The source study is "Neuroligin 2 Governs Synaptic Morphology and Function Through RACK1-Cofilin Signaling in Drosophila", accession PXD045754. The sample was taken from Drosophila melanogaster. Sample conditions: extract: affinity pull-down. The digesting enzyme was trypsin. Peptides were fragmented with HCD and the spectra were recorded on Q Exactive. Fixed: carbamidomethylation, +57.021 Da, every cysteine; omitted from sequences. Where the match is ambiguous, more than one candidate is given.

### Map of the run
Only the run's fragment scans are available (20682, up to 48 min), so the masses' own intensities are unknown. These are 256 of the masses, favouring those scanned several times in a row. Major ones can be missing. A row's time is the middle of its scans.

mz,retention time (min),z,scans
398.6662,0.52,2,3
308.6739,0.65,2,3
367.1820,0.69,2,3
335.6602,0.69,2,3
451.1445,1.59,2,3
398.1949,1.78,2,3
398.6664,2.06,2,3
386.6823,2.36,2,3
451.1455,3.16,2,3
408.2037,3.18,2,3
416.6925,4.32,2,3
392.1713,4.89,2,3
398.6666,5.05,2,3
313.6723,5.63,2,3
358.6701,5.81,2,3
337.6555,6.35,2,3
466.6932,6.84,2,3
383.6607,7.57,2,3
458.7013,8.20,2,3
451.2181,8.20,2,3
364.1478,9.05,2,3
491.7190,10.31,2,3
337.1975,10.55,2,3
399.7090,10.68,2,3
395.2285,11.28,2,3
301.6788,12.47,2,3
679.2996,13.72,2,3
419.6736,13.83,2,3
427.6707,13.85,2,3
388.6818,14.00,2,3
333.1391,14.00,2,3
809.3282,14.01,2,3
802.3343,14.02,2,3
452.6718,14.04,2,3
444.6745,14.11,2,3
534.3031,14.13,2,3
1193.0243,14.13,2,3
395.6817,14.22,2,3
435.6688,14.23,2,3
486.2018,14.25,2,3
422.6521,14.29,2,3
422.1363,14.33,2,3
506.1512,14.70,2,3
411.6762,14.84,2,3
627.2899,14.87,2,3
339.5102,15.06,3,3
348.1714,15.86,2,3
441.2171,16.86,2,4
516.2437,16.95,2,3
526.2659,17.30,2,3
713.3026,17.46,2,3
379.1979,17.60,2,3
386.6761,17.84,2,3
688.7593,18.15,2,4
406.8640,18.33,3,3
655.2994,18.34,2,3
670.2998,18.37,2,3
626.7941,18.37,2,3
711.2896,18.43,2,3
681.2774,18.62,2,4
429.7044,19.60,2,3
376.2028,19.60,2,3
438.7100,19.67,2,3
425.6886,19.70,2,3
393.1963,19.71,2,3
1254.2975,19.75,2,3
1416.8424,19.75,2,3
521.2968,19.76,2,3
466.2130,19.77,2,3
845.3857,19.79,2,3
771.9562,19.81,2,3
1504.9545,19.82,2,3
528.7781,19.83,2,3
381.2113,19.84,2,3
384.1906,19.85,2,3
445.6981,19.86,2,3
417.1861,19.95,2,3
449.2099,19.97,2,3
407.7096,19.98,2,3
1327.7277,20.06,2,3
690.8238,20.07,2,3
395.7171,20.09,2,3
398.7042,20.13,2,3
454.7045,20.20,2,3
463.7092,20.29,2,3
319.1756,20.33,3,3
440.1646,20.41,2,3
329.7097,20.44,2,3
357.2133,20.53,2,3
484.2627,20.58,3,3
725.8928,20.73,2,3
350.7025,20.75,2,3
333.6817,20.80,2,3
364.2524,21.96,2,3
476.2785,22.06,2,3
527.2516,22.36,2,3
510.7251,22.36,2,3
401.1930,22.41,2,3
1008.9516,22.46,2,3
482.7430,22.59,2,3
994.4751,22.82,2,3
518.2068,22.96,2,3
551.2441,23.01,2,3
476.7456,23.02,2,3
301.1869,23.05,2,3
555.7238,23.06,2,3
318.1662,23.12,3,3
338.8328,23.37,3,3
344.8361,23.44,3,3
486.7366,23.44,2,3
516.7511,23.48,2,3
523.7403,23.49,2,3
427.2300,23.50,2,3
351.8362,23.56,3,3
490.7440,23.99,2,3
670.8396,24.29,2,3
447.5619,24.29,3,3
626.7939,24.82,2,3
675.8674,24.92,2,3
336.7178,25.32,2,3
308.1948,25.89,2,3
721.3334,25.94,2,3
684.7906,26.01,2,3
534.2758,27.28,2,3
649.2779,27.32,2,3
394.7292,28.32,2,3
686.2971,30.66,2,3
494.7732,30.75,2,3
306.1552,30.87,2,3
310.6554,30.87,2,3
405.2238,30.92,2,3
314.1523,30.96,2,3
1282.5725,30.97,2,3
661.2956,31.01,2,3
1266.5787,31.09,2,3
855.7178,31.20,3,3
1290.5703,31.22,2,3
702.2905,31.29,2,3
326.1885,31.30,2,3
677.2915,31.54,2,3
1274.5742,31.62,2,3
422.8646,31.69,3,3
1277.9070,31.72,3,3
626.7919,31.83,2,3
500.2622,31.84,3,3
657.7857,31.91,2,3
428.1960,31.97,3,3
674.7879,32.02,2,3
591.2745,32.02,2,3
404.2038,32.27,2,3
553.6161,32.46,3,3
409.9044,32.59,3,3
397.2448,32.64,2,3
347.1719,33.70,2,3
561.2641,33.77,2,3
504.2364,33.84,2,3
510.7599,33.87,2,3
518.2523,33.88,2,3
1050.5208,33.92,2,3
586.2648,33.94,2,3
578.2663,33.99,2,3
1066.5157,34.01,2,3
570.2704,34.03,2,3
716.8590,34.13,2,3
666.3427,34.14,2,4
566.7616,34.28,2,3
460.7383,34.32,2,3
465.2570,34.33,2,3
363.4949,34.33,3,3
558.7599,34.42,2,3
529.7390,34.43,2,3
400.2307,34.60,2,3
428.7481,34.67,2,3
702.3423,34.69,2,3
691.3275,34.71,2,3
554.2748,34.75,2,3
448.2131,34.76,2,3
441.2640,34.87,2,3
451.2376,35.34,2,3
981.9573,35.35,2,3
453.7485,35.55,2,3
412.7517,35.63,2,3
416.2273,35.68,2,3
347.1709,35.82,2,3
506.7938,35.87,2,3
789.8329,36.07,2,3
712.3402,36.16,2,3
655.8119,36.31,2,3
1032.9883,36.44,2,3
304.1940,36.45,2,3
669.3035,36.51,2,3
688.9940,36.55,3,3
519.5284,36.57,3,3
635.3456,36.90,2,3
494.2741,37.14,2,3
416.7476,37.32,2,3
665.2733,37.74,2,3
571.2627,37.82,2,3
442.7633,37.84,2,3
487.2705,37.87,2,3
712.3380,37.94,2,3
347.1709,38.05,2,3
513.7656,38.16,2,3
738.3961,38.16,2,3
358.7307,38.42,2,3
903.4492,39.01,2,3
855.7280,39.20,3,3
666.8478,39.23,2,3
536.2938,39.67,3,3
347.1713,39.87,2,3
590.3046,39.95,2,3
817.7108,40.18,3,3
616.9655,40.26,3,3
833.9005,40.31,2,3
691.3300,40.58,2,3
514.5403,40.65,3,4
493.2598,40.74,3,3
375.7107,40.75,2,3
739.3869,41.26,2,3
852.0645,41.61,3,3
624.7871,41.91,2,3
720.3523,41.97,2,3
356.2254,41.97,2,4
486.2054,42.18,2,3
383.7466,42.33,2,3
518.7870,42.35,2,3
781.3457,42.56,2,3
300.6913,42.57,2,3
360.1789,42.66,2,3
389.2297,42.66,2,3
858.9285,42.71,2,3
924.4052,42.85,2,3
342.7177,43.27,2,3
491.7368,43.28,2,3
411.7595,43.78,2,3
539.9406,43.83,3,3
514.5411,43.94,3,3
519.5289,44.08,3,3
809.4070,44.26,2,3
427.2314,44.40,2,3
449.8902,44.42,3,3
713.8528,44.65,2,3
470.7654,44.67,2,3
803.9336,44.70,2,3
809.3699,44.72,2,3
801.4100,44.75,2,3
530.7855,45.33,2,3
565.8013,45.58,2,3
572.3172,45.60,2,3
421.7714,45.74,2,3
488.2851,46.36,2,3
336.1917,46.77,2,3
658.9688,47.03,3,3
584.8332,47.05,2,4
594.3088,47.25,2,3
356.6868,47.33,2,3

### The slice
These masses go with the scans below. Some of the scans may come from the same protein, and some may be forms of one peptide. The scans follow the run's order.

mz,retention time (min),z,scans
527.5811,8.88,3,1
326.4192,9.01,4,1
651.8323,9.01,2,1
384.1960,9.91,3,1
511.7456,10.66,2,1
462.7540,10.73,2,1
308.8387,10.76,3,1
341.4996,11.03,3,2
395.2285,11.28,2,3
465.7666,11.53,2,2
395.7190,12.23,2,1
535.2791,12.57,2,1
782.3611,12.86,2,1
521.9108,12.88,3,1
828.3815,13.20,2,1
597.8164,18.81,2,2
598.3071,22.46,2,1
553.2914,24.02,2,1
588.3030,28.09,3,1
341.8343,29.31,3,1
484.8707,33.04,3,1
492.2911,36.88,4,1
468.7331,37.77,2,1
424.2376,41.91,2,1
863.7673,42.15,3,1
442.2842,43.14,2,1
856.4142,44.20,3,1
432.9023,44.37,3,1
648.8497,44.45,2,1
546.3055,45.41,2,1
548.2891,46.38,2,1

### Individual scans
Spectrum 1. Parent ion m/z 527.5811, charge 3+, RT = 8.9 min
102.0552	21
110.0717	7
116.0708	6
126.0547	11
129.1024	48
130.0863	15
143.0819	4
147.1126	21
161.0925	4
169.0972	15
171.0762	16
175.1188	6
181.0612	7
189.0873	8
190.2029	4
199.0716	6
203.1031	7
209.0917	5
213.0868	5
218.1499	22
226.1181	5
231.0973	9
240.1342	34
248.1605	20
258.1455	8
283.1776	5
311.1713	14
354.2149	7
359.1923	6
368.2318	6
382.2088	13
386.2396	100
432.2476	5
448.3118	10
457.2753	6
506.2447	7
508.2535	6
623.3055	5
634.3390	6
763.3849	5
Fragment assignments: 147.1126 = y1, 248.1605 = y2, 506.2447 = y4, 634.3390 = y5, 763.3849 = y6, 129.1024 = y1-H2O, 130.0863 = y1-NH3, 116.0708 = y2-NH3++, 359.1923 = y3-H2O, 623.3055 = y10-H2O++, 199.0716 = b2-H2O, 102.0552 = a1, 189.0873 = a2, 368.2318 = KEK-H2O internal, 386.2396 = KEK internal
Possible peptides:
#1 ESTEENKEKEETK (prob. 90%)

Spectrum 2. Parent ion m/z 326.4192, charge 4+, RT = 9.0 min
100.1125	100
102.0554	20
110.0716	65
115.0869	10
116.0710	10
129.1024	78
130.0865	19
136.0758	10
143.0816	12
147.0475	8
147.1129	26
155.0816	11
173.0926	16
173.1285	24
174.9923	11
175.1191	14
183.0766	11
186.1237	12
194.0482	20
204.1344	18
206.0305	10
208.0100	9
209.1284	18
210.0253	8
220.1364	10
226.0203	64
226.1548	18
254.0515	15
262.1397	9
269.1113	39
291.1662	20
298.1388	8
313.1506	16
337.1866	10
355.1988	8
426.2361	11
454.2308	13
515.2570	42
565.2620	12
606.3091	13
Fragment assignments: 147.1129 = y1, 262.1397 = y2, 606.3091 = y5, 226.1548 = b2, 355.1988 = b3, 426.2361 = b4, 129.1024 = y1-H2O, 130.0865 = y1-NH3, 209.1284 = b2-NH3, 337.1866 = b3-H2O, 102.0554 = immonium E
Possible peptides:
#1 KPEAAAESEKDK (prob. 99%)

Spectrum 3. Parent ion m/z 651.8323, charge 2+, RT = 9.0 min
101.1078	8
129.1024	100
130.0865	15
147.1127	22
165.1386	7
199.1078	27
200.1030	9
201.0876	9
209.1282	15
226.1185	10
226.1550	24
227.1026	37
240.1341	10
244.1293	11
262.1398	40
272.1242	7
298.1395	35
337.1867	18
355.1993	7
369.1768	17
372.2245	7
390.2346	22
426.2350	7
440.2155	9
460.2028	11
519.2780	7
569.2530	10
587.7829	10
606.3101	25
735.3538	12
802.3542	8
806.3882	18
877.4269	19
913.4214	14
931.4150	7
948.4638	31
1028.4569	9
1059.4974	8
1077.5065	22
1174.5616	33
Same neutral mass as scan 2, at another charge and at about the same time. The peaks in common include that scan's b2, b3, b4, y1, y2 and y5.
Fragment assignments: 147.1127 = y1, 262.1398 = y2, 390.2346 = y3, 519.2780 = y4, 606.3101 = y5, 735.3538 = y6, 806.3882 = y7, 877.4269 = y8, 948.4638 = y9, 1077.5065 = y10, 1174.5616 = y11, 587.7829 = y11++, 226.1550 = b2, 355.1993 = b3, 426.2350 = b4, 913.4214 = b9, 129.1024 = y1-H2O, 130.0865 = y1-NH3, 244.1293 = y2-H2O, 372.2245 = y3-H2O, 1059.4974 = y10-H2O, 209.1282 = b2-NH3, 337.1867 = b3-H2O, 101.1078 = a1, 199.1078 = PE-CO internal, 201.0876 = EA internal, 227.1026 = PE internal, 272.1242 = EAA internal, 298.1395 = PEA internal, 369.1768 = PEAA internal, 440.2155 = PEAAA internal, 460.2028 = SEKD internal, 569.2530 = PEAAAE internal
Possible peptides:
#1 KPEAAAESEKDK (prob. 99%)

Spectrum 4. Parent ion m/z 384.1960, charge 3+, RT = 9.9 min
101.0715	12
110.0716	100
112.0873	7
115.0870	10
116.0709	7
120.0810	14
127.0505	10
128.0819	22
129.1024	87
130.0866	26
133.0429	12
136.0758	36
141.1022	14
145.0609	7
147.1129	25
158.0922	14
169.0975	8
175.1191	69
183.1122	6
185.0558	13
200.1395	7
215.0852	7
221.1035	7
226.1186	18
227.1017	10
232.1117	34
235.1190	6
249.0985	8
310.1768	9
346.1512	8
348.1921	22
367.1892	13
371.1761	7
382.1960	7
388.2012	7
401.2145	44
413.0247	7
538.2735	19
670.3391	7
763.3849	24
Fragment assignments: 175.1191 = y1, 401.2145 = y3, 538.2735 = y4, 763.3849 = y6, 382.1960 = y6++, 388.2012 = b3, 158.0922 = y1-NH3, 371.1761 = b3-NH3, 101.0715 = immonium Q, 110.0716 = immonium H, 112.0873 = immonium R-NH3, 133.0429 = immonium C(cam)
Possible peptides:
#1 KCVPQHPER (prob. 98%)

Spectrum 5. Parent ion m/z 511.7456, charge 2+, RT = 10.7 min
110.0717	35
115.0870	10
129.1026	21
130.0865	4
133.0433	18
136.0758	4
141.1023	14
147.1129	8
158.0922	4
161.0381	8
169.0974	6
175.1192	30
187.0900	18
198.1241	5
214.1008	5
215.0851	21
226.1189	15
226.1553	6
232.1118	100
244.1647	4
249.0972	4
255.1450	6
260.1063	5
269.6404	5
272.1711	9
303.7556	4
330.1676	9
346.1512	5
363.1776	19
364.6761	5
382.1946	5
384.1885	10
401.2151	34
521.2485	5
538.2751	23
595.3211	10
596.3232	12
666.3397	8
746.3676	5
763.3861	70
Compared with scan 4, the neutral mass is about 128.09 Da lighter. Shared peaks include that scan's y1, y3, y4, y6 and y6++. Shifted by that mass: that scan's b3 to 260.1063 (b2 here).
Fragment assignments: 175.1192 = y1, 401.2151 = y3, 538.2751 = y4, 269.6404 = y4++, 666.3397 = y5, 763.3861 = y6, 382.1946 = y6++, 260.1063 = b2, 158.0922 = y1-NH3, 384.1885 = y3-NH3, 521.2485 = y4-NH3, 133.0433 = a1, 232.1118 = a2, 198.1241 = PQ-CO internal, 226.1189 = PQ internal, 363.1776 = PQH internal, 110.0717 = immonium H
Possible peptides:
#1 CVPQHPER (prob. 99%)

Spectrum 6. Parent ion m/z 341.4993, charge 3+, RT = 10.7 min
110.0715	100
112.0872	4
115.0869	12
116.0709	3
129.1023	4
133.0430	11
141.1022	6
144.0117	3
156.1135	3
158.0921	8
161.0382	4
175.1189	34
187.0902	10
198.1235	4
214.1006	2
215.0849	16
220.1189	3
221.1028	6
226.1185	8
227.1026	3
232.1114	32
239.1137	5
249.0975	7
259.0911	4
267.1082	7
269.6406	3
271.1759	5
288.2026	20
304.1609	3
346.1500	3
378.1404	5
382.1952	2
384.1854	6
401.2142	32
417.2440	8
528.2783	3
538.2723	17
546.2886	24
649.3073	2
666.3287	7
Same neutral mass as scan 5, at another charge and at about the same time. The peaks in common include scan 5's y1, y3, y4, y4++, y5 and y6++.
Fragment assignments: 175.1189 = y1, 304.1609 = y2, 401.2142 = y3, 538.2723 = y4, 269.6406 = y4++, 666.3287 = y5, 382.1952 = y6++, 158.0921 = y1-NH3, 384.1854 = y3-NH3, 649.3073 = y5-NH3, 133.0430 = a1, 232.1114 = a2, 198.1235 = PQ-CO internal, 226.1185 = PQ internal, 227.1026 = PE internal, 110.0715 = immonium H, 112.0872 = immonium R-NH3
Possible peptides:
#1 CVPQHPER (prob. 99%)

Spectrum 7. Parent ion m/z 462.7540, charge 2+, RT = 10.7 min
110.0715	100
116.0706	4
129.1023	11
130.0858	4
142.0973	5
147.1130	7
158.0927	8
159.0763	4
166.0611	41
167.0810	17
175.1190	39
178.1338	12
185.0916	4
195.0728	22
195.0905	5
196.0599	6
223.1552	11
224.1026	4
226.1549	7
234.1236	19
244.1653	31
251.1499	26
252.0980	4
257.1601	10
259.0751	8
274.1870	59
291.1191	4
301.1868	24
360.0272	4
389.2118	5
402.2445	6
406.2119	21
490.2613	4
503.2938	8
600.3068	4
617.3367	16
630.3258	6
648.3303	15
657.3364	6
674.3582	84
Fragment assignments: 175.1190 = y1, 274.1870 = y2, 402.2445 = y4, 503.2938 = y5, 617.3367 = y6, 674.3582 = y7, 406.2119 = y8++, 251.1499 = b2, 158.0927 = y1-NH3, 257.1601 = y2-NH3, 600.3068 = y6-NH3, 657.3364 = y7-NH3, 223.1552 = a2, 159.0763 = TG internal, 110.0715 = immonium H
Possible peptides:
#1 IHGNTGAVR (prob. 99%)

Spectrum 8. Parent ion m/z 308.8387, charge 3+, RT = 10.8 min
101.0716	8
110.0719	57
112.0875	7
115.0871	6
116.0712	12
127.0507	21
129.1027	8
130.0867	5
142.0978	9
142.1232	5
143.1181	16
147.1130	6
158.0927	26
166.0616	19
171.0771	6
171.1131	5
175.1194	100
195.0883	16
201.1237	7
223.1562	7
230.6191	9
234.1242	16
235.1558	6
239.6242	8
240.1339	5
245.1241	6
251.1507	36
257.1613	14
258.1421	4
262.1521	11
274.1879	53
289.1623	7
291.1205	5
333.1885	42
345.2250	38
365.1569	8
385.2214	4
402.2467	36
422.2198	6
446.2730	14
Same neutral mass as scan 7, at another charge and at about the same time. Shared peaks include that scan's b2, y1, y2 and y4.
Fragment assignments: 175.1194 = y1, 274.1879 = y2, 345.2250 = y3, 402.2467 = y4, 251.1507 = b2, 422.2198 = b4, 158.0927 = y1-NH3, 257.1613 = y2-NH3, 385.2214 = y4-NH3, 223.1562 = a2, 143.1181 = AV-CO internal, 171.1131 = AV internal, 195.0883 = HG internal, 110.0719 = immonium H, 112.0875 = immonium R-NH3
Possible peptides:
#1 IHGNTGAVR (prob. 99%)

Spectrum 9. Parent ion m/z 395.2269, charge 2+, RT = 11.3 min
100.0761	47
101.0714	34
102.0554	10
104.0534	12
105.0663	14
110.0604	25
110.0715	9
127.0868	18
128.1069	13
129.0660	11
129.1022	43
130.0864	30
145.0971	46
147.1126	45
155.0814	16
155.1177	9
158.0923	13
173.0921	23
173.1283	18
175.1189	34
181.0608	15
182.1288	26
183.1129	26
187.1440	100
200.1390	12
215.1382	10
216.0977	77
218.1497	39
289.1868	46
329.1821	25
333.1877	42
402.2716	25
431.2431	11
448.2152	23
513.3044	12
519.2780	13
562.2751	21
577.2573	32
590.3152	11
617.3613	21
Fragment assignments: 147.1126 = y1, 218.1497 = y2, 289.1868 = y3, 402.2716 = y4, 617.3613 = y6, 173.0921 = b2, 129.1022 = y1-H2O, 130.0864 = y1-NH3, 200.1390 = y2-H2O, 513.3044 = y5-NH3, 155.0814 = b2-H2O, 145.0971 = a2, 329.1821 = SQI internal, 101.0714 = immonium Q
Possible peptides:
#1 ATSQIAAK (prob. 99%)

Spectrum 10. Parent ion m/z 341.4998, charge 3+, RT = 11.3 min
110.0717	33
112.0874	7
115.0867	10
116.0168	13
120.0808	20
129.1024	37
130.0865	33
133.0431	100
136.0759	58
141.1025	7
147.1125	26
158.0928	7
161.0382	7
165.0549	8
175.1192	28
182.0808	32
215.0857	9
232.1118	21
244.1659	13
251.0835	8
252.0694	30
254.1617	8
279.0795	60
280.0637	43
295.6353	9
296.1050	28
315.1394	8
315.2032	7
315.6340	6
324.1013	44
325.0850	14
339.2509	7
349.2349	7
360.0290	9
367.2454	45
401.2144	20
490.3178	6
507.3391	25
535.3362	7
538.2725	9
Same neutral mass as scan 5, in a different charge state. The peaks in common include scan 5's y1, y3 and y4.
Fragment assignments: 175.1192 = y1, 401.2144 = y3, 538.2725 = y4, 158.0928 = y1-NH3, 133.0431 = a1, 232.1118 = a2, 110.0717 = immonium H, 112.0874 = immonium R-NH3
Possible peptides:
#1 CVPQHPER (prob. 90%)

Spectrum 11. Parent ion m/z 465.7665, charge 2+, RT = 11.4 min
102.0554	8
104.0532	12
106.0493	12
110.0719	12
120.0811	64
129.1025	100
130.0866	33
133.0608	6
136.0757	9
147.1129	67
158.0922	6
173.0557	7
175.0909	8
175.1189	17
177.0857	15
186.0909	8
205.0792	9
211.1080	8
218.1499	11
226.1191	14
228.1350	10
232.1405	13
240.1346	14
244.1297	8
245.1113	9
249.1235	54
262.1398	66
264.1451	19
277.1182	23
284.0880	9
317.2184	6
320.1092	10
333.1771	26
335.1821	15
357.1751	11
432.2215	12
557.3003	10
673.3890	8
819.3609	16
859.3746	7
Fragment assignments: 147.1129 = y1, 218.1499 = y2, 317.2184 = y3, 673.3890 = y6, 129.1025 = y1-H2O, 130.0866 = y1-NH3, 557.3003 = y5-NH3, 240.1346 = b2-H2O, 102.0554 = a1, 357.1751 = VQE internal
Possible peptides:
#1 EKVQEVAK (prob. 75%)

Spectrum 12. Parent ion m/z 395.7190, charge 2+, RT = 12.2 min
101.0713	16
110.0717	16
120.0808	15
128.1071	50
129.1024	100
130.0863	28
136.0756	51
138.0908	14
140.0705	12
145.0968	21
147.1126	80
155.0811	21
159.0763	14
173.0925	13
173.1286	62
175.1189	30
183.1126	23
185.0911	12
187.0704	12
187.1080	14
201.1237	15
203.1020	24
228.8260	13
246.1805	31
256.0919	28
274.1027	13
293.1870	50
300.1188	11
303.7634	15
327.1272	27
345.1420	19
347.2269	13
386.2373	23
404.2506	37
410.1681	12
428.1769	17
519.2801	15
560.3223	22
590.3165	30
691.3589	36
Fragment assignments: 147.1126 = y1, 246.1805 = y2, 347.2269 = y3, 404.2506 = y4, 519.2801 = y5, 590.3165 = y6, 691.3589 = y7, 201.1237 = b2, 129.1024 = y1-H2O, 130.0863 = y1-NH3, 386.2373 = y4-H2O, 183.1126 = b2-H2O, 173.1286 = a2, 256.0919 = N(deam)GT-H2O internal, 274.1027 = N(deam)GT internal, 345.1420 = TAN(deam)G internal
Possible peptides:
#1 VTAN(deam)GTVK (prob. 99%)

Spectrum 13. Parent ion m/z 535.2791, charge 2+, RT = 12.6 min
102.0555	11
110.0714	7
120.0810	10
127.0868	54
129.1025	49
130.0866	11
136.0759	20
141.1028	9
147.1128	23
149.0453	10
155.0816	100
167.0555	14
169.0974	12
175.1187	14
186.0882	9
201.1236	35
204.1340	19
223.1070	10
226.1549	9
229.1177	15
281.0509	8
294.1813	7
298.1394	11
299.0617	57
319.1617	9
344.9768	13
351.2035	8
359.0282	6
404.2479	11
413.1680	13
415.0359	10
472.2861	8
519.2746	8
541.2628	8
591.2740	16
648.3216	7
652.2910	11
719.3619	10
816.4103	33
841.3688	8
Fragment assignments: 147.1128 = y1, 404.2479 = y3, 519.2746 = y4, 648.3216 = y5, 719.3619 = y6, 816.4103 = y7, 155.0816 = b2, 351.2035 = b4, 129.1025 = y1-H2O, 130.0866 = y1-NH3, 127.0868 = a2, 226.1549 = a3, 294.1813 = PVP internal, 298.1394 = PAE internal, 413.1680 = PAED internal, 541.2628 = PAEDK internal, 102.0555 = immonium E
Possible peptides:
#1 GPVPAEDKEK (prob. 99%)

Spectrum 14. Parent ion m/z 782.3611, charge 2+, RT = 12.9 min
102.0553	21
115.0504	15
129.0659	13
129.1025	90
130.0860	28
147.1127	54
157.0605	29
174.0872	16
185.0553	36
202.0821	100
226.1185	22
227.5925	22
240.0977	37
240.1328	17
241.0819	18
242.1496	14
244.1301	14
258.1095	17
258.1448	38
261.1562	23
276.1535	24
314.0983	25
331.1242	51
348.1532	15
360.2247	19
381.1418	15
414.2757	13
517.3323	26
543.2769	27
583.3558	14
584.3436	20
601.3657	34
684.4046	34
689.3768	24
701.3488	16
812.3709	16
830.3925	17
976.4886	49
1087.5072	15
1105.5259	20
Fragment assignments: 147.1127 = y1, 276.1535 = y2, 517.3323 = y4, 689.3768 = y6, 976.4886 = y9, 1105.5259 = y10, 202.0821 = b2, 331.1242 = b3, 129.1025 = y1-H2O, 130.0860 = y1-NH3, 258.1448 = y2-H2O, 1087.5072 = y10-H2O, 185.0553 = b2-NH3, 314.0983 = b3-NH3, 174.0872 = a2, 240.0977 = EQ-H2O internal, 244.1301 = DK internal, 258.1095 = EQ internal, 102.0553 = immonium E
Possible peptides:
#1 SNEQEGTEGDKIEK (prob. 99%)

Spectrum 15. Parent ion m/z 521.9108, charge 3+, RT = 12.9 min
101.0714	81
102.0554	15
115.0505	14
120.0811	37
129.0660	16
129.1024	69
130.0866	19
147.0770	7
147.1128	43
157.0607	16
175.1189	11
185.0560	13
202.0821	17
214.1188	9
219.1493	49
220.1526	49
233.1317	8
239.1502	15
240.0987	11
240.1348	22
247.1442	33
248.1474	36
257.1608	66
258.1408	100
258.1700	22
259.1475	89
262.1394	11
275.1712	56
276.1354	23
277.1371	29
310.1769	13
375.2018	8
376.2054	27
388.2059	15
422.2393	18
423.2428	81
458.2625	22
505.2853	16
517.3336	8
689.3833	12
The same neutral mass as scan 14, in a different charge state and at about the same time. The peaks in common include scan 14's b2, y1, y4 and y6.
Fragment assignments: 147.1128 = y1, 517.3336 = y4, 689.3833 = y6, 202.0821 = b2, 129.1024 = y1-H2O, 130.0866 = y1-NH3, 258.1408 = y2-H2O, 185.0560 = b2-NH3, 101.0714 = immonium Q, 102.0554 = immonium E
Possible peptides:
#1 SNEQEGTEGDKIEK (prob. 90%)

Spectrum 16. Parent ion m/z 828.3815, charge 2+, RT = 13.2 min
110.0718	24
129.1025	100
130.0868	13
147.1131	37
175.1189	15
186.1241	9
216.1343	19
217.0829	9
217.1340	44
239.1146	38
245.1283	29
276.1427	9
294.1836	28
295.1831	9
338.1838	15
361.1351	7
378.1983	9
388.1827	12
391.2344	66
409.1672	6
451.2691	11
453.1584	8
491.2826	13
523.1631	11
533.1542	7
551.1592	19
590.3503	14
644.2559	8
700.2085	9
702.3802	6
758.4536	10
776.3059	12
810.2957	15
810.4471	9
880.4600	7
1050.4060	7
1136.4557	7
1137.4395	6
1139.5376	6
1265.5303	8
Fragment assignments: 147.1131 = y1, 294.1836 = y2, 391.2344 = y3, 186.1241 = b2, 388.1827 = b4, 776.3059 = b8, 129.1025 = y1-H2O, 130.0868 = y1-NH3, 644.2559 = b7-NH3, 361.1351 = GSES internal
Possible peptides:
#1 KGSDESGDGSESKPFK with an M+1 precursor (prob. 90%)

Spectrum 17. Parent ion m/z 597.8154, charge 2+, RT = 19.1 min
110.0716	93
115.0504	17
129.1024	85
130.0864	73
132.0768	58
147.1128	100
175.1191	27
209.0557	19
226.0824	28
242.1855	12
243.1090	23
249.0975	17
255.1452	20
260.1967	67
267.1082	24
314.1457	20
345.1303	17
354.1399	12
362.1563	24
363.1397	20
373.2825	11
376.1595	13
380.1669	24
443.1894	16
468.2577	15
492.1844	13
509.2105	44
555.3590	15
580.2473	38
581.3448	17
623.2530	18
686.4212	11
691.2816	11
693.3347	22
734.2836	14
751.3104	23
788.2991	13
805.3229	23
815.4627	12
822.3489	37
Fragment assignments: 147.1128 = y1, 260.1967 = y2, 373.2825 = y3, 686.4212 = y6, 815.4627 = y7, 243.1090 = b2, 380.1669 = b3, 509.2105 = b4, 623.2530 = b5, 751.3104 = b6, 376.1595 = b6++, 822.3489 = b7, 129.1024 = y1-H2O, 130.0864 = y1-NH3, 242.1855 = y2-H2O, 226.0824 = b2-NH3, 362.1563 = b3-H2O, 363.1397 = b3-NH3, 492.1844 = b4-NH3, 734.2836 = b6-NH3, 805.3229 = b7-NH3, 249.0975 = HE-H2O internal, 267.1082 = HE internal, 314.1457 = NQA internal, 443.1894 = ENQA internal, 110.0716 = immonium H
Possible peptides:
#1 NQHENQAILK (prob. 99%)

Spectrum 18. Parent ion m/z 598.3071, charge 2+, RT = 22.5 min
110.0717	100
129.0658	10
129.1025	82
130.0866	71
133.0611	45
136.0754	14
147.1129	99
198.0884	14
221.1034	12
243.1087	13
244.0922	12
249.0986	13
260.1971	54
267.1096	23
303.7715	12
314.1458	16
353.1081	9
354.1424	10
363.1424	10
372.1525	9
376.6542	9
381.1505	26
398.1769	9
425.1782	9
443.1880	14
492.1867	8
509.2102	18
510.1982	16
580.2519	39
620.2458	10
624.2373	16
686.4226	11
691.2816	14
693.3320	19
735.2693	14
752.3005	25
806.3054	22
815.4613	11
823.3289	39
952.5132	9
Compared with scan 17, the neutral mass is about 0.98 Da heavier. The peaks in common include that scan's y1, y2, y6 and y7. Shifted by that mass: scan 17's b2 to 244.0922, b3 to 381.1505, b4 to 510.1982, b5 to 624.2373, b6 to 752.3005.
Fragment assignments: 147.1129 = y1, 260.1971 = y2, 686.4226 = y6, 815.4613 = y7, 952.5132 = y8, 244.0922 = b2, 381.1505 = b3, 510.1982 = b4, 624.2373 = b5, 752.3005 = b6, 376.6542 = b6++, 823.3289 = b7, 129.1025 = y1-H2O, 130.0866 = y1-NH3, 363.1424 = b3-H2O, 492.1867 = b4-H2O, 735.2693 = b6-NH3, 806.3054 = b7-NH3, 243.1087 = NQ internal, 249.0986 = HE-H2O internal, 267.1096 = HE internal, 314.1458 = NQA internal, 354.1424 = ENQ-H2O internal, 372.1525 = ENQ internal, 443.1880 = ENQA internal, 509.2102 = QHEN internal, 110.0717 = immonium H
Possible peptides:
#1 N(deam)QHENQAILK (prob. 90%)
#2 NQ(deam)HENQAILK (prob. 5%)

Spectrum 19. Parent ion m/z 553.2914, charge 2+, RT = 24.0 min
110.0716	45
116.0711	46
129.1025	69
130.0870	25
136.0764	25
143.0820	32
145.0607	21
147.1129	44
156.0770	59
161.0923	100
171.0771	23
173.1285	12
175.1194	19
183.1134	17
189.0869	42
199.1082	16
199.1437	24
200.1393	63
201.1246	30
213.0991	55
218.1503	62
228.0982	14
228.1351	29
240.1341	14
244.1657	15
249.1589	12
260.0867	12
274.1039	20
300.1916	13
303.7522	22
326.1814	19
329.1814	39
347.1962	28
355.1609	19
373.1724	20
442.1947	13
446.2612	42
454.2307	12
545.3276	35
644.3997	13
Fragment assignments: 147.1129 = y1, 218.1503 = y2, 347.1962 = y3, 446.2612 = y4, 545.3276 = y5, 644.3997 = y6, 189.0869 = b2, 129.1025 = y1-H2O, 130.0870 = y1-NH3, 200.1393 = y2-H2O, 201.1246 = y2-NH3, 329.1814 = y3-H2O, 171.0771 = b2-H2O, 228.0982 = b3-H2O, 161.0923 = a2, 145.0607 = SG internal, 199.1437 = VV internal, 260.0867 = SGD internal, 274.1039 = GDT internal, 300.1916 = TVV internal, 373.1724 = GDTV internal
Possible peptides:
#1 TSGDTVVVEAK (prob. 99%)

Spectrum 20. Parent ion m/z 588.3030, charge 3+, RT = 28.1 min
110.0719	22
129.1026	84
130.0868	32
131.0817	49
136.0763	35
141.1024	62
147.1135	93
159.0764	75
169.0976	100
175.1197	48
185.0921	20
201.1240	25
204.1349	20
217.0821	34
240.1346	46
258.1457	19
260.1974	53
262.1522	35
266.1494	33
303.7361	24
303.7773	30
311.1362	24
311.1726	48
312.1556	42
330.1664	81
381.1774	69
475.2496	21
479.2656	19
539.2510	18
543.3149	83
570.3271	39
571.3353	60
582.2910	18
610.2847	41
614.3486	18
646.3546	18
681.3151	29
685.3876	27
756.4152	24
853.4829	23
Fragment assignments: 147.1135 = y1, 543.3149 = y5, 614.3486 = y6, 685.3876 = y7, 756.4152 = y8, 853.4829 = y9, 159.0764 = b2, 610.2847 = b7, 129.1026 = y1-H2O, 130.0868 = y1-NH3, 258.1457 = y2-H2O, 131.0817 = a2, 582.2910 = precursor-H2O+++, 240.1346 = AAP internal, 266.1494 = APP internal, 311.1726 = AAAP internal, 381.1774 = PPAD internal, 479.2656 = PAAAPA internal
Possible peptides:
#1 SAAPPADSAAAPAAAPAVEK (prob. 90%)

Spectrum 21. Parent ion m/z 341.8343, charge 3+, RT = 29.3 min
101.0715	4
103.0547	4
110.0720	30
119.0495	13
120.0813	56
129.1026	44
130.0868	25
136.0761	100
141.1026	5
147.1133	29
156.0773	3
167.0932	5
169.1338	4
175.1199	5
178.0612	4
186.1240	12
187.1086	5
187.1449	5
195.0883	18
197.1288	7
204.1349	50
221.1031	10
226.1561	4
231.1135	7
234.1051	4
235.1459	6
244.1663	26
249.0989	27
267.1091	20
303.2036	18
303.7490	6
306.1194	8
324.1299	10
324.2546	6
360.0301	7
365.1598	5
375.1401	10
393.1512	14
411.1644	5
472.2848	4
Fragment assignments: 147.1133 = y1, 204.1349 = y2, 303.2036 = y3, 267.1091 = b2, 324.1299 = b3, 411.1644 = b4, 129.1026 = y1-H2O, 130.0868 = y1-NH3, 186.1240 = y2-H2O, 187.1086 = y2-NH3, 249.0989 = b2-H2O, 306.1194 = b3-H2O, 393.1512 = b4-H2O, 167.0932 = HG-CO internal, 195.0883 = HG internal, 110.0720 = immonium H, 120.0813 = immonium F, 136.0761 = immonium Y
Possible peptides:
#1 EHGSFYVGK (prob. 99%)

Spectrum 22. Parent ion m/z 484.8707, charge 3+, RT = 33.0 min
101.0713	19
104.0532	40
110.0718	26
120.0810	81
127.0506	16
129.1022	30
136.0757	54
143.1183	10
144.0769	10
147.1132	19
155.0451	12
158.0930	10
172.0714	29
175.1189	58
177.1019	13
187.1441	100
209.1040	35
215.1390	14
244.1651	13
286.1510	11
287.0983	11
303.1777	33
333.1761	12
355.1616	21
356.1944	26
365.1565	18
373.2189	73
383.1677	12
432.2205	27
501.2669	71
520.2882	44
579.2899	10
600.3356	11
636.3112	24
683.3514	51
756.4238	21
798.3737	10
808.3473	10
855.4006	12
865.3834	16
Fragment assignments: 175.1189 = y1, 303.1777 = y2, 432.2205 = y3, 579.2899 = y4, 636.3112 = y5, 209.1040 = b2, 383.1677 = b4, 158.0930 = y1-NH3, 286.1510 = y2-NH3, 365.1565 = b4-H2O, 101.0713 = immonium Q, 104.0532 = immonium M, 110.0718 = immonium H, 120.0810 = immonium F
Possible peptides:
#1 AHSSMMGDGFEQR (prob. 99%)
Further peaks fit a co-eluting peptide: NGDYFPTR (2+, m/z 485.22): 172.0714 = b2, 287.0983 = b3, 373.2189 = y3, 520.2882 = y4, 683.3514 = y5, 798.3737 = y6, 855.4006 = y7

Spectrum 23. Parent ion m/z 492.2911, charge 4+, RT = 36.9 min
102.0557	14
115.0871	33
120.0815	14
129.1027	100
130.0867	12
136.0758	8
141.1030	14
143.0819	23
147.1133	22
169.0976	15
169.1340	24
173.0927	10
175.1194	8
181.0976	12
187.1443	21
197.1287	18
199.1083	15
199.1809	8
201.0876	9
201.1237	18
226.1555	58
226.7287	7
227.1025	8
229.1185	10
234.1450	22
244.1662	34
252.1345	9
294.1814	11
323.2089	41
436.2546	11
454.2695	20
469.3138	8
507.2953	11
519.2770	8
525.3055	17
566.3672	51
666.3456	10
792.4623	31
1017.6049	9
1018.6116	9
Fragment assignments: 147.1133 = y1, 244.1662 = y2, 469.3138 = y4, 566.3672 = y5, 792.4623 = y7, 1017.6049 = y9, 169.0976 = b2, 454.2695 = b5, 525.3055 = b6, 129.1027 = y1-H2O, 130.0867 = y1-NH3, 226.1555 = y2-H2O, 252.1345 = b3-H2O, 436.2546 = b5-H2O, 507.2953 = b6-H2O, 141.1030 = a2, 323.2089 = PKP internal, 102.0557 = immonium E, 1018.6116 = y9 M+1
Possible peptides:
#1 APTIAAPVVEPKPEPPKPK (prob. 99%)

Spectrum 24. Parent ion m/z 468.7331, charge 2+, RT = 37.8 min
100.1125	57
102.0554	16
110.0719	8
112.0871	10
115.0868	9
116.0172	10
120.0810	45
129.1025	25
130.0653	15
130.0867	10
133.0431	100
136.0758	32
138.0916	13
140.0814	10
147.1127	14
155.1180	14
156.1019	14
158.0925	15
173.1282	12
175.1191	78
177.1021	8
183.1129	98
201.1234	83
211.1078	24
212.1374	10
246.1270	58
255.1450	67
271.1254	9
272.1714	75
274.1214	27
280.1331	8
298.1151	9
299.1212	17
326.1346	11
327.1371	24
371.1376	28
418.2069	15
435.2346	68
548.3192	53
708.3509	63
Fragment assignments: 175.1191 = y1, 272.1714 = y2, 435.2346 = y3, 548.3192 = y4, 708.3509 = y5, 158.0925 = y1-NH3, 255.1450 = y2-NH3, 418.2069 = y3-NH3, 211.1078 = b2-H2O, 371.1376 = b3-H2O, 102.0554 = a1, 201.1234 = a2, 246.1270 = CL-CO internal, 274.1214 = CL internal, 112.0871 = immonium R-NH3, 133.0431 = immonium C(cam), 136.0758 = immonium Y
Possible peptides:
#1 EVCLYPR (prob. 95%)

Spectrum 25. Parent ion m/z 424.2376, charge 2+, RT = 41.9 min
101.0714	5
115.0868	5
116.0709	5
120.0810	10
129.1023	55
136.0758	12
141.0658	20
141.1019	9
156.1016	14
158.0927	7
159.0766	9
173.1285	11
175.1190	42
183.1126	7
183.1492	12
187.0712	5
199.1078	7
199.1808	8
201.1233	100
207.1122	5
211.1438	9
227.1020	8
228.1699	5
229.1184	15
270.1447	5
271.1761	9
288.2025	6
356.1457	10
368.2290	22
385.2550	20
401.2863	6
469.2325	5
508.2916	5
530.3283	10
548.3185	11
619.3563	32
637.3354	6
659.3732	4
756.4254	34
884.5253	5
Fragment assignments: 175.1190 = y1, 288.2025 = y2, 385.2550 = y3, 548.3185 = y4, 619.3563 = y5, 229.1184 = b2, 158.0927 = y1-NH3, 271.1761 = y2-NH3, 368.2290 = y3-NH3, 201.1233 = a2, 183.1492 = PL-CO internal, 211.1438 = PL internal, 136.0758 = immonium Y
Possible peptides:
#1 DIAYPLR (prob. 98%)

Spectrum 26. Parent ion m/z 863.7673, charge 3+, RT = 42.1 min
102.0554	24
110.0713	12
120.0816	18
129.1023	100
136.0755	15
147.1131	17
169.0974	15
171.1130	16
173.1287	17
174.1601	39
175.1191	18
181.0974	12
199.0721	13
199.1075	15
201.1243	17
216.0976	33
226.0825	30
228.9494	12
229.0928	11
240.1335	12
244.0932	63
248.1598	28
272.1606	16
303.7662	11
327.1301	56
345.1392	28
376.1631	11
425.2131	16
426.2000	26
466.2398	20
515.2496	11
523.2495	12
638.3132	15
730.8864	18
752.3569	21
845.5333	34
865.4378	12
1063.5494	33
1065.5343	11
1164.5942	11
Fragment assignments: no ion series assigned
Possible peptides: unassigned

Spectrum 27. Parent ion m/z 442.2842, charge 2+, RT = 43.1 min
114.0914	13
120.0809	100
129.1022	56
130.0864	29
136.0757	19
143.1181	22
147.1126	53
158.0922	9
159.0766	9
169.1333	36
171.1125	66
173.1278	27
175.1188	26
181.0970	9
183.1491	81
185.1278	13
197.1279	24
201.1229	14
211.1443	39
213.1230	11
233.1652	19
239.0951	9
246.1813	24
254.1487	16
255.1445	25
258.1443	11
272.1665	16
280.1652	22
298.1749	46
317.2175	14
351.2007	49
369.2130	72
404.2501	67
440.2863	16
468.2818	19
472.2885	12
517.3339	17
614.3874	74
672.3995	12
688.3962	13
Fragment assignments: 147.1126 = y1, 246.1813 = y2, 317.2175 = y3, 404.2501 = y4, 517.3339 = y5, 614.3874 = y6, 171.1125 = b2, 129.1022 = y1-H2O, 130.0864 = y1-NH3, 143.1181 = a2, 254.1487 = GVP internal, 258.1443 = SAV internal, 280.1652 = PIS-H2O internal, 298.1749 = PIS internal, 369.2130 = PISA internal, 468.2818 = PISAV internal
Possible peptides:
#1 LGVPISAVK (prob. 99%)

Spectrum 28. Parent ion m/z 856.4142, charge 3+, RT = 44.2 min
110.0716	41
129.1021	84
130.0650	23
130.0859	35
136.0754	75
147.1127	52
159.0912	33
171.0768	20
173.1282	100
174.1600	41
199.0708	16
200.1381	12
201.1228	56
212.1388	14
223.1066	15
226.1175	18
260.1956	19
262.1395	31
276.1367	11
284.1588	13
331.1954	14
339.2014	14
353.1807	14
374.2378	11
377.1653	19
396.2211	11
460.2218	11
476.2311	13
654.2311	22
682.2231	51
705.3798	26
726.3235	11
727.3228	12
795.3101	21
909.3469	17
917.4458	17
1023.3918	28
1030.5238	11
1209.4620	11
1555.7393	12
Fragment assignments: 147.1127 = y1, 262.1395 = y2, 377.1653 = y3, 476.2311 = y4, 726.3235 = y6, 201.1228 = b2, 129.1021 = y1-H2O, 130.0859 = y1-NH3, 284.1588 = b3-H2O, 173.1282 = a2, 339.2014 = PQL internal, 460.2218 = PSM(ox)K internal, 136.0754 = immonium Y, 727.3228 = y6 M+1
Possible peptides:
#1 SLTSYPSM(ox)KPQLVNNYSYVDDK with an M+2 precursor (prob. 70%)
#2 SLTSYPSMKP(ox)QLVNNYSYVDDK with an M+2 precursor (prob. 5%)
#3 SLTSYP(ox)SMKPQLVNNYSYVDDK with an M+2 precursor (prob. 5%)

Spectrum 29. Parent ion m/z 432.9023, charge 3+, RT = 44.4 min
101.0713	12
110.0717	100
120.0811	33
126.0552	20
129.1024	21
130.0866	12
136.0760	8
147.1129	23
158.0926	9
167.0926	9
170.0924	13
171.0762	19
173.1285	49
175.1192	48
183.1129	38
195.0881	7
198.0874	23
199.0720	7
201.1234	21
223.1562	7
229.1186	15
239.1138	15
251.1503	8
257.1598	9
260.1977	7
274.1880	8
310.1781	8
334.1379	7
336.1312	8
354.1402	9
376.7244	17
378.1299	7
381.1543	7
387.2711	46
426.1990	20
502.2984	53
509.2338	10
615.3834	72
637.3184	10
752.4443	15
Fragment assignments: 175.1192 = y1, 274.1880 = y2, 387.2711 = y3, 502.2984 = y4, 615.3834 = y5, 752.4443 = y6, 376.7244 = y6++, 158.0926 = y1-NH3, 257.1598 = y2-NH3, 198.0874 = b2-H2O, 199.0720 = b2-NH3, 426.1990 = b4-H2O, 101.0713 = a1, 173.1285 = SI-CO internal, 183.1129 = SI-H2O internal, 201.1234 = SI internal, 223.1562 = HL-CO internal, 229.1186 = ID internal, 239.1138 = TH internal, 251.1503 = HL internal, 336.1312 = DTH-H2O internal, 354.1402 = DTH internal, 110.0717 = immonium H
Possible peptides:
#1 QSIDTHLDLVR (prob. 99%)

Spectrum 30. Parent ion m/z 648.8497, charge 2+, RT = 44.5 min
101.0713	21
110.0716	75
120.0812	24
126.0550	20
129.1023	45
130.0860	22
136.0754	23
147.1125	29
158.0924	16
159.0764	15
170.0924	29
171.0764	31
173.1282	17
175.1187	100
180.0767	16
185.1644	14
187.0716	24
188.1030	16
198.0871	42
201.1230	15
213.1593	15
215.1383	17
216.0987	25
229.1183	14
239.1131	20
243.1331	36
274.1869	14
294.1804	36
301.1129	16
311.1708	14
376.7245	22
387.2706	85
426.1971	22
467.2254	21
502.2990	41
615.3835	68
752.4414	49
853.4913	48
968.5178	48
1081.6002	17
The same neutral mass as scan 29, at another charge and at about the same time. Shared peaks include scan 29's y1, y2, y3, y4, y5, y6 and y6++.
Fragment assignments: 175.1187 = y1, 274.1869 = y2, 387.2706 = y3, 502.2990 = y4, 615.3835 = y5, 752.4414 = y6, 376.7245 = y6++, 853.4913 = y7, 968.5178 = y8, 1081.6002 = y9, 216.0987 = b2, 158.0924 = y1-NH3, 198.0871 = b2-H2O, 311.1708 = b3-H2O, 426.1971 = b4-H2O, 101.0713 = a1, 188.1030 = a2, 173.1282 = SI-CO internal, 185.1644 = LV-CO internal, 201.1230 = SI internal, 213.1593 = LV internal, 229.1183 = ID internal, 239.1131 = TH internal, 467.2254 = IDTH internal, 110.0716 = immonium H
Possible peptides:
#1 QSIDTHLDLVR (prob. 99%)

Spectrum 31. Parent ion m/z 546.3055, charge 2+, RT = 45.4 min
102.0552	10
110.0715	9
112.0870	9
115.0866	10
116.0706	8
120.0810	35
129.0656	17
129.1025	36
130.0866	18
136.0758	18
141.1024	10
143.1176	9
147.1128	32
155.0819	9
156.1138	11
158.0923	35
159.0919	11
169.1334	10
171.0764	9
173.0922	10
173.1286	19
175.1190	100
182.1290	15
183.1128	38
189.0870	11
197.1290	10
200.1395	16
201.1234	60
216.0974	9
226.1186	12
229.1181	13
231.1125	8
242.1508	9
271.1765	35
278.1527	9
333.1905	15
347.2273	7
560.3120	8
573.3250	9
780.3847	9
Fragment assignments: 147.1128 = y1, 347.2273 = y3, 129.1025 = y1-H2O, 130.0866 = y1-NH3, 200.1395 = a2, 136.0758 = immonium Y
Possible peptides:
#1 QVGPSYLSIK (prob. 60%)

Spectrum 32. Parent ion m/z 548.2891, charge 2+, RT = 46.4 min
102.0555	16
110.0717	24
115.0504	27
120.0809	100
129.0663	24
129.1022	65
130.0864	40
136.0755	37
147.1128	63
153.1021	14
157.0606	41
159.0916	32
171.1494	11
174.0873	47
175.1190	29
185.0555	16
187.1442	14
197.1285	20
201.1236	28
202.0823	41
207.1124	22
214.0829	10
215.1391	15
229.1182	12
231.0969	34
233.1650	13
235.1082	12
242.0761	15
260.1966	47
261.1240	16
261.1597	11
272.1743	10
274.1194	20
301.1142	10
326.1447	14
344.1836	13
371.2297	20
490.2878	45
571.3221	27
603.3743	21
Fragment assignments: 147.1128 = y1, 260.1966 = y2, 490.2878 = y4, 603.3743 = y5, 202.0823 = b2, 129.1022 = y1-H2O, 130.0864 = y1-NH3, 371.2297 = y3-H2O, 185.0555 = b2-NH3, 242.0761 = b3-NH3, 174.0873 = a2, 187.1442 = IT-CO internal, 197.1285 = IT-H2O internal, 207.1124 = SF-CO internal, 215.1391 = IT internal, 231.0969 = TE internal, 233.1650 = FI-CO internal, 235.1082 = SF internal, 261.1597 = FI internal, 344.1836 = ITE internal, 102.0555 = immonium E, 120.0809 = immonium F
Possible peptides:
#1 NSGSFITEIK (prob. 99%)

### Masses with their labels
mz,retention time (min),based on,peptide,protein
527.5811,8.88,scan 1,ESTEENKEKEETK,fax
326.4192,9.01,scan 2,KPEAAAESEKDK,Rtnl1
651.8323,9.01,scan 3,KPEAAAESEKDK,Rtnl1
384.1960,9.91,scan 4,KCVPQHPER,RpL35A
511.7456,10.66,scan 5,CVPQHPER,RpL35A
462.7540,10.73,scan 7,IHGNTGAVR,RpL35A
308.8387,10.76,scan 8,IHGNTGAVR,RpL35A
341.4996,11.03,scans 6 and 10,CVPQHPER,RpL35A
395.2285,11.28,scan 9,ATSQIAAK,Mdh1
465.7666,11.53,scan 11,EKVQEVAK (uncertain),"dj-1beta, if the peptide is right"
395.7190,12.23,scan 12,VTAN(deam)GTVK,Mdh1
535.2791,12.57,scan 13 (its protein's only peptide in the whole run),GPVPAEDKEK,CG32795 (rests on one peptide)
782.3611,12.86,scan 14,SNEQEGTEGDKIEK,fax
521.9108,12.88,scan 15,SNEQEGTEGDKIEK,fax
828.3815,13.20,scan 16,KGSDESGDGSESKPFK with an M+1 precursor,AsnRS
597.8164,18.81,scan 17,NQHENQAILK,RpL35A
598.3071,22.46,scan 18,N(deam)QHENQAILK (site uncertain),RpL35A
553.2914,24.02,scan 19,TSGDTVVVEAK,CG7409 (Q9VSA9)
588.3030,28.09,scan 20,SAAPPADSAAAPAAAPAVEK,fax
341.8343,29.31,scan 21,EHGSFYVGK,RpL35A
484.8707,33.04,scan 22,AHSSMMGDGFEQR,Pgk
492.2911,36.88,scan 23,APTIAAPVVEPKPEPPKPK,Rtnl1
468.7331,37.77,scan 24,EVCLYPR,AsnRS
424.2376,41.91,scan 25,DIAYPLR,fax
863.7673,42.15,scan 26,not assigned,-
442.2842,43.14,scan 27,LGVPISAVK,Mdh1
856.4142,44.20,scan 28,SLTSYPSM(ox)KPQLVNNYSYVDDK with an M+2 precursor (uncertain),"dj-1beta, if the peptide is right"
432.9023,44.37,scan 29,QSIDTHLDLVR,Rtnl1
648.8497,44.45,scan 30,QSIDTHLDLVR,Rtnl1
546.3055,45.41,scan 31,QVGPSYLSIK (uncertain),"CG7409 (Q9VSA9), if the peptide is right"
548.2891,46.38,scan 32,NSGSFITEIK,Cyp6g1

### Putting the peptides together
- Scans 1, 14, 15, 20 and 25: 4 peptides of Failed axon connections (fax, Q95RI5). These scans cover residues 28-47, 319-325, 382-395 and 406-418 of its 418 residues.
- Scans 2, 3, 23, 29 and 30: 3 peptides of Reticulon-like protein (Rtnl1, E1JHT6). These scans cover residues 345-363, 566-576 and 596-607 of its 607 residues.
- Scans 4, 5, 6, 7, 8, 10, 17, 18 and 21: 5 peptides of Large ribosomal subunit protein eL33 (RpL35A, Q9VNB9). These scans cover residues 65-74, 82-90, 102-110 and 124-132 of its 157 residues.
- Scans 9, 12 and 27: 3 peptides of Malate dehydrogenase (Mdh1, Q8MQS7). These scans cover residues 163-179 and 200-207 of its 337 residues.
- Scans 16 and 24: 2 peptides of Asparagine--tRNA ligase, cytoplasmic (AsnRS, Q9V434). These scans cover residues 20-35 and 545-551 of its 558 residues.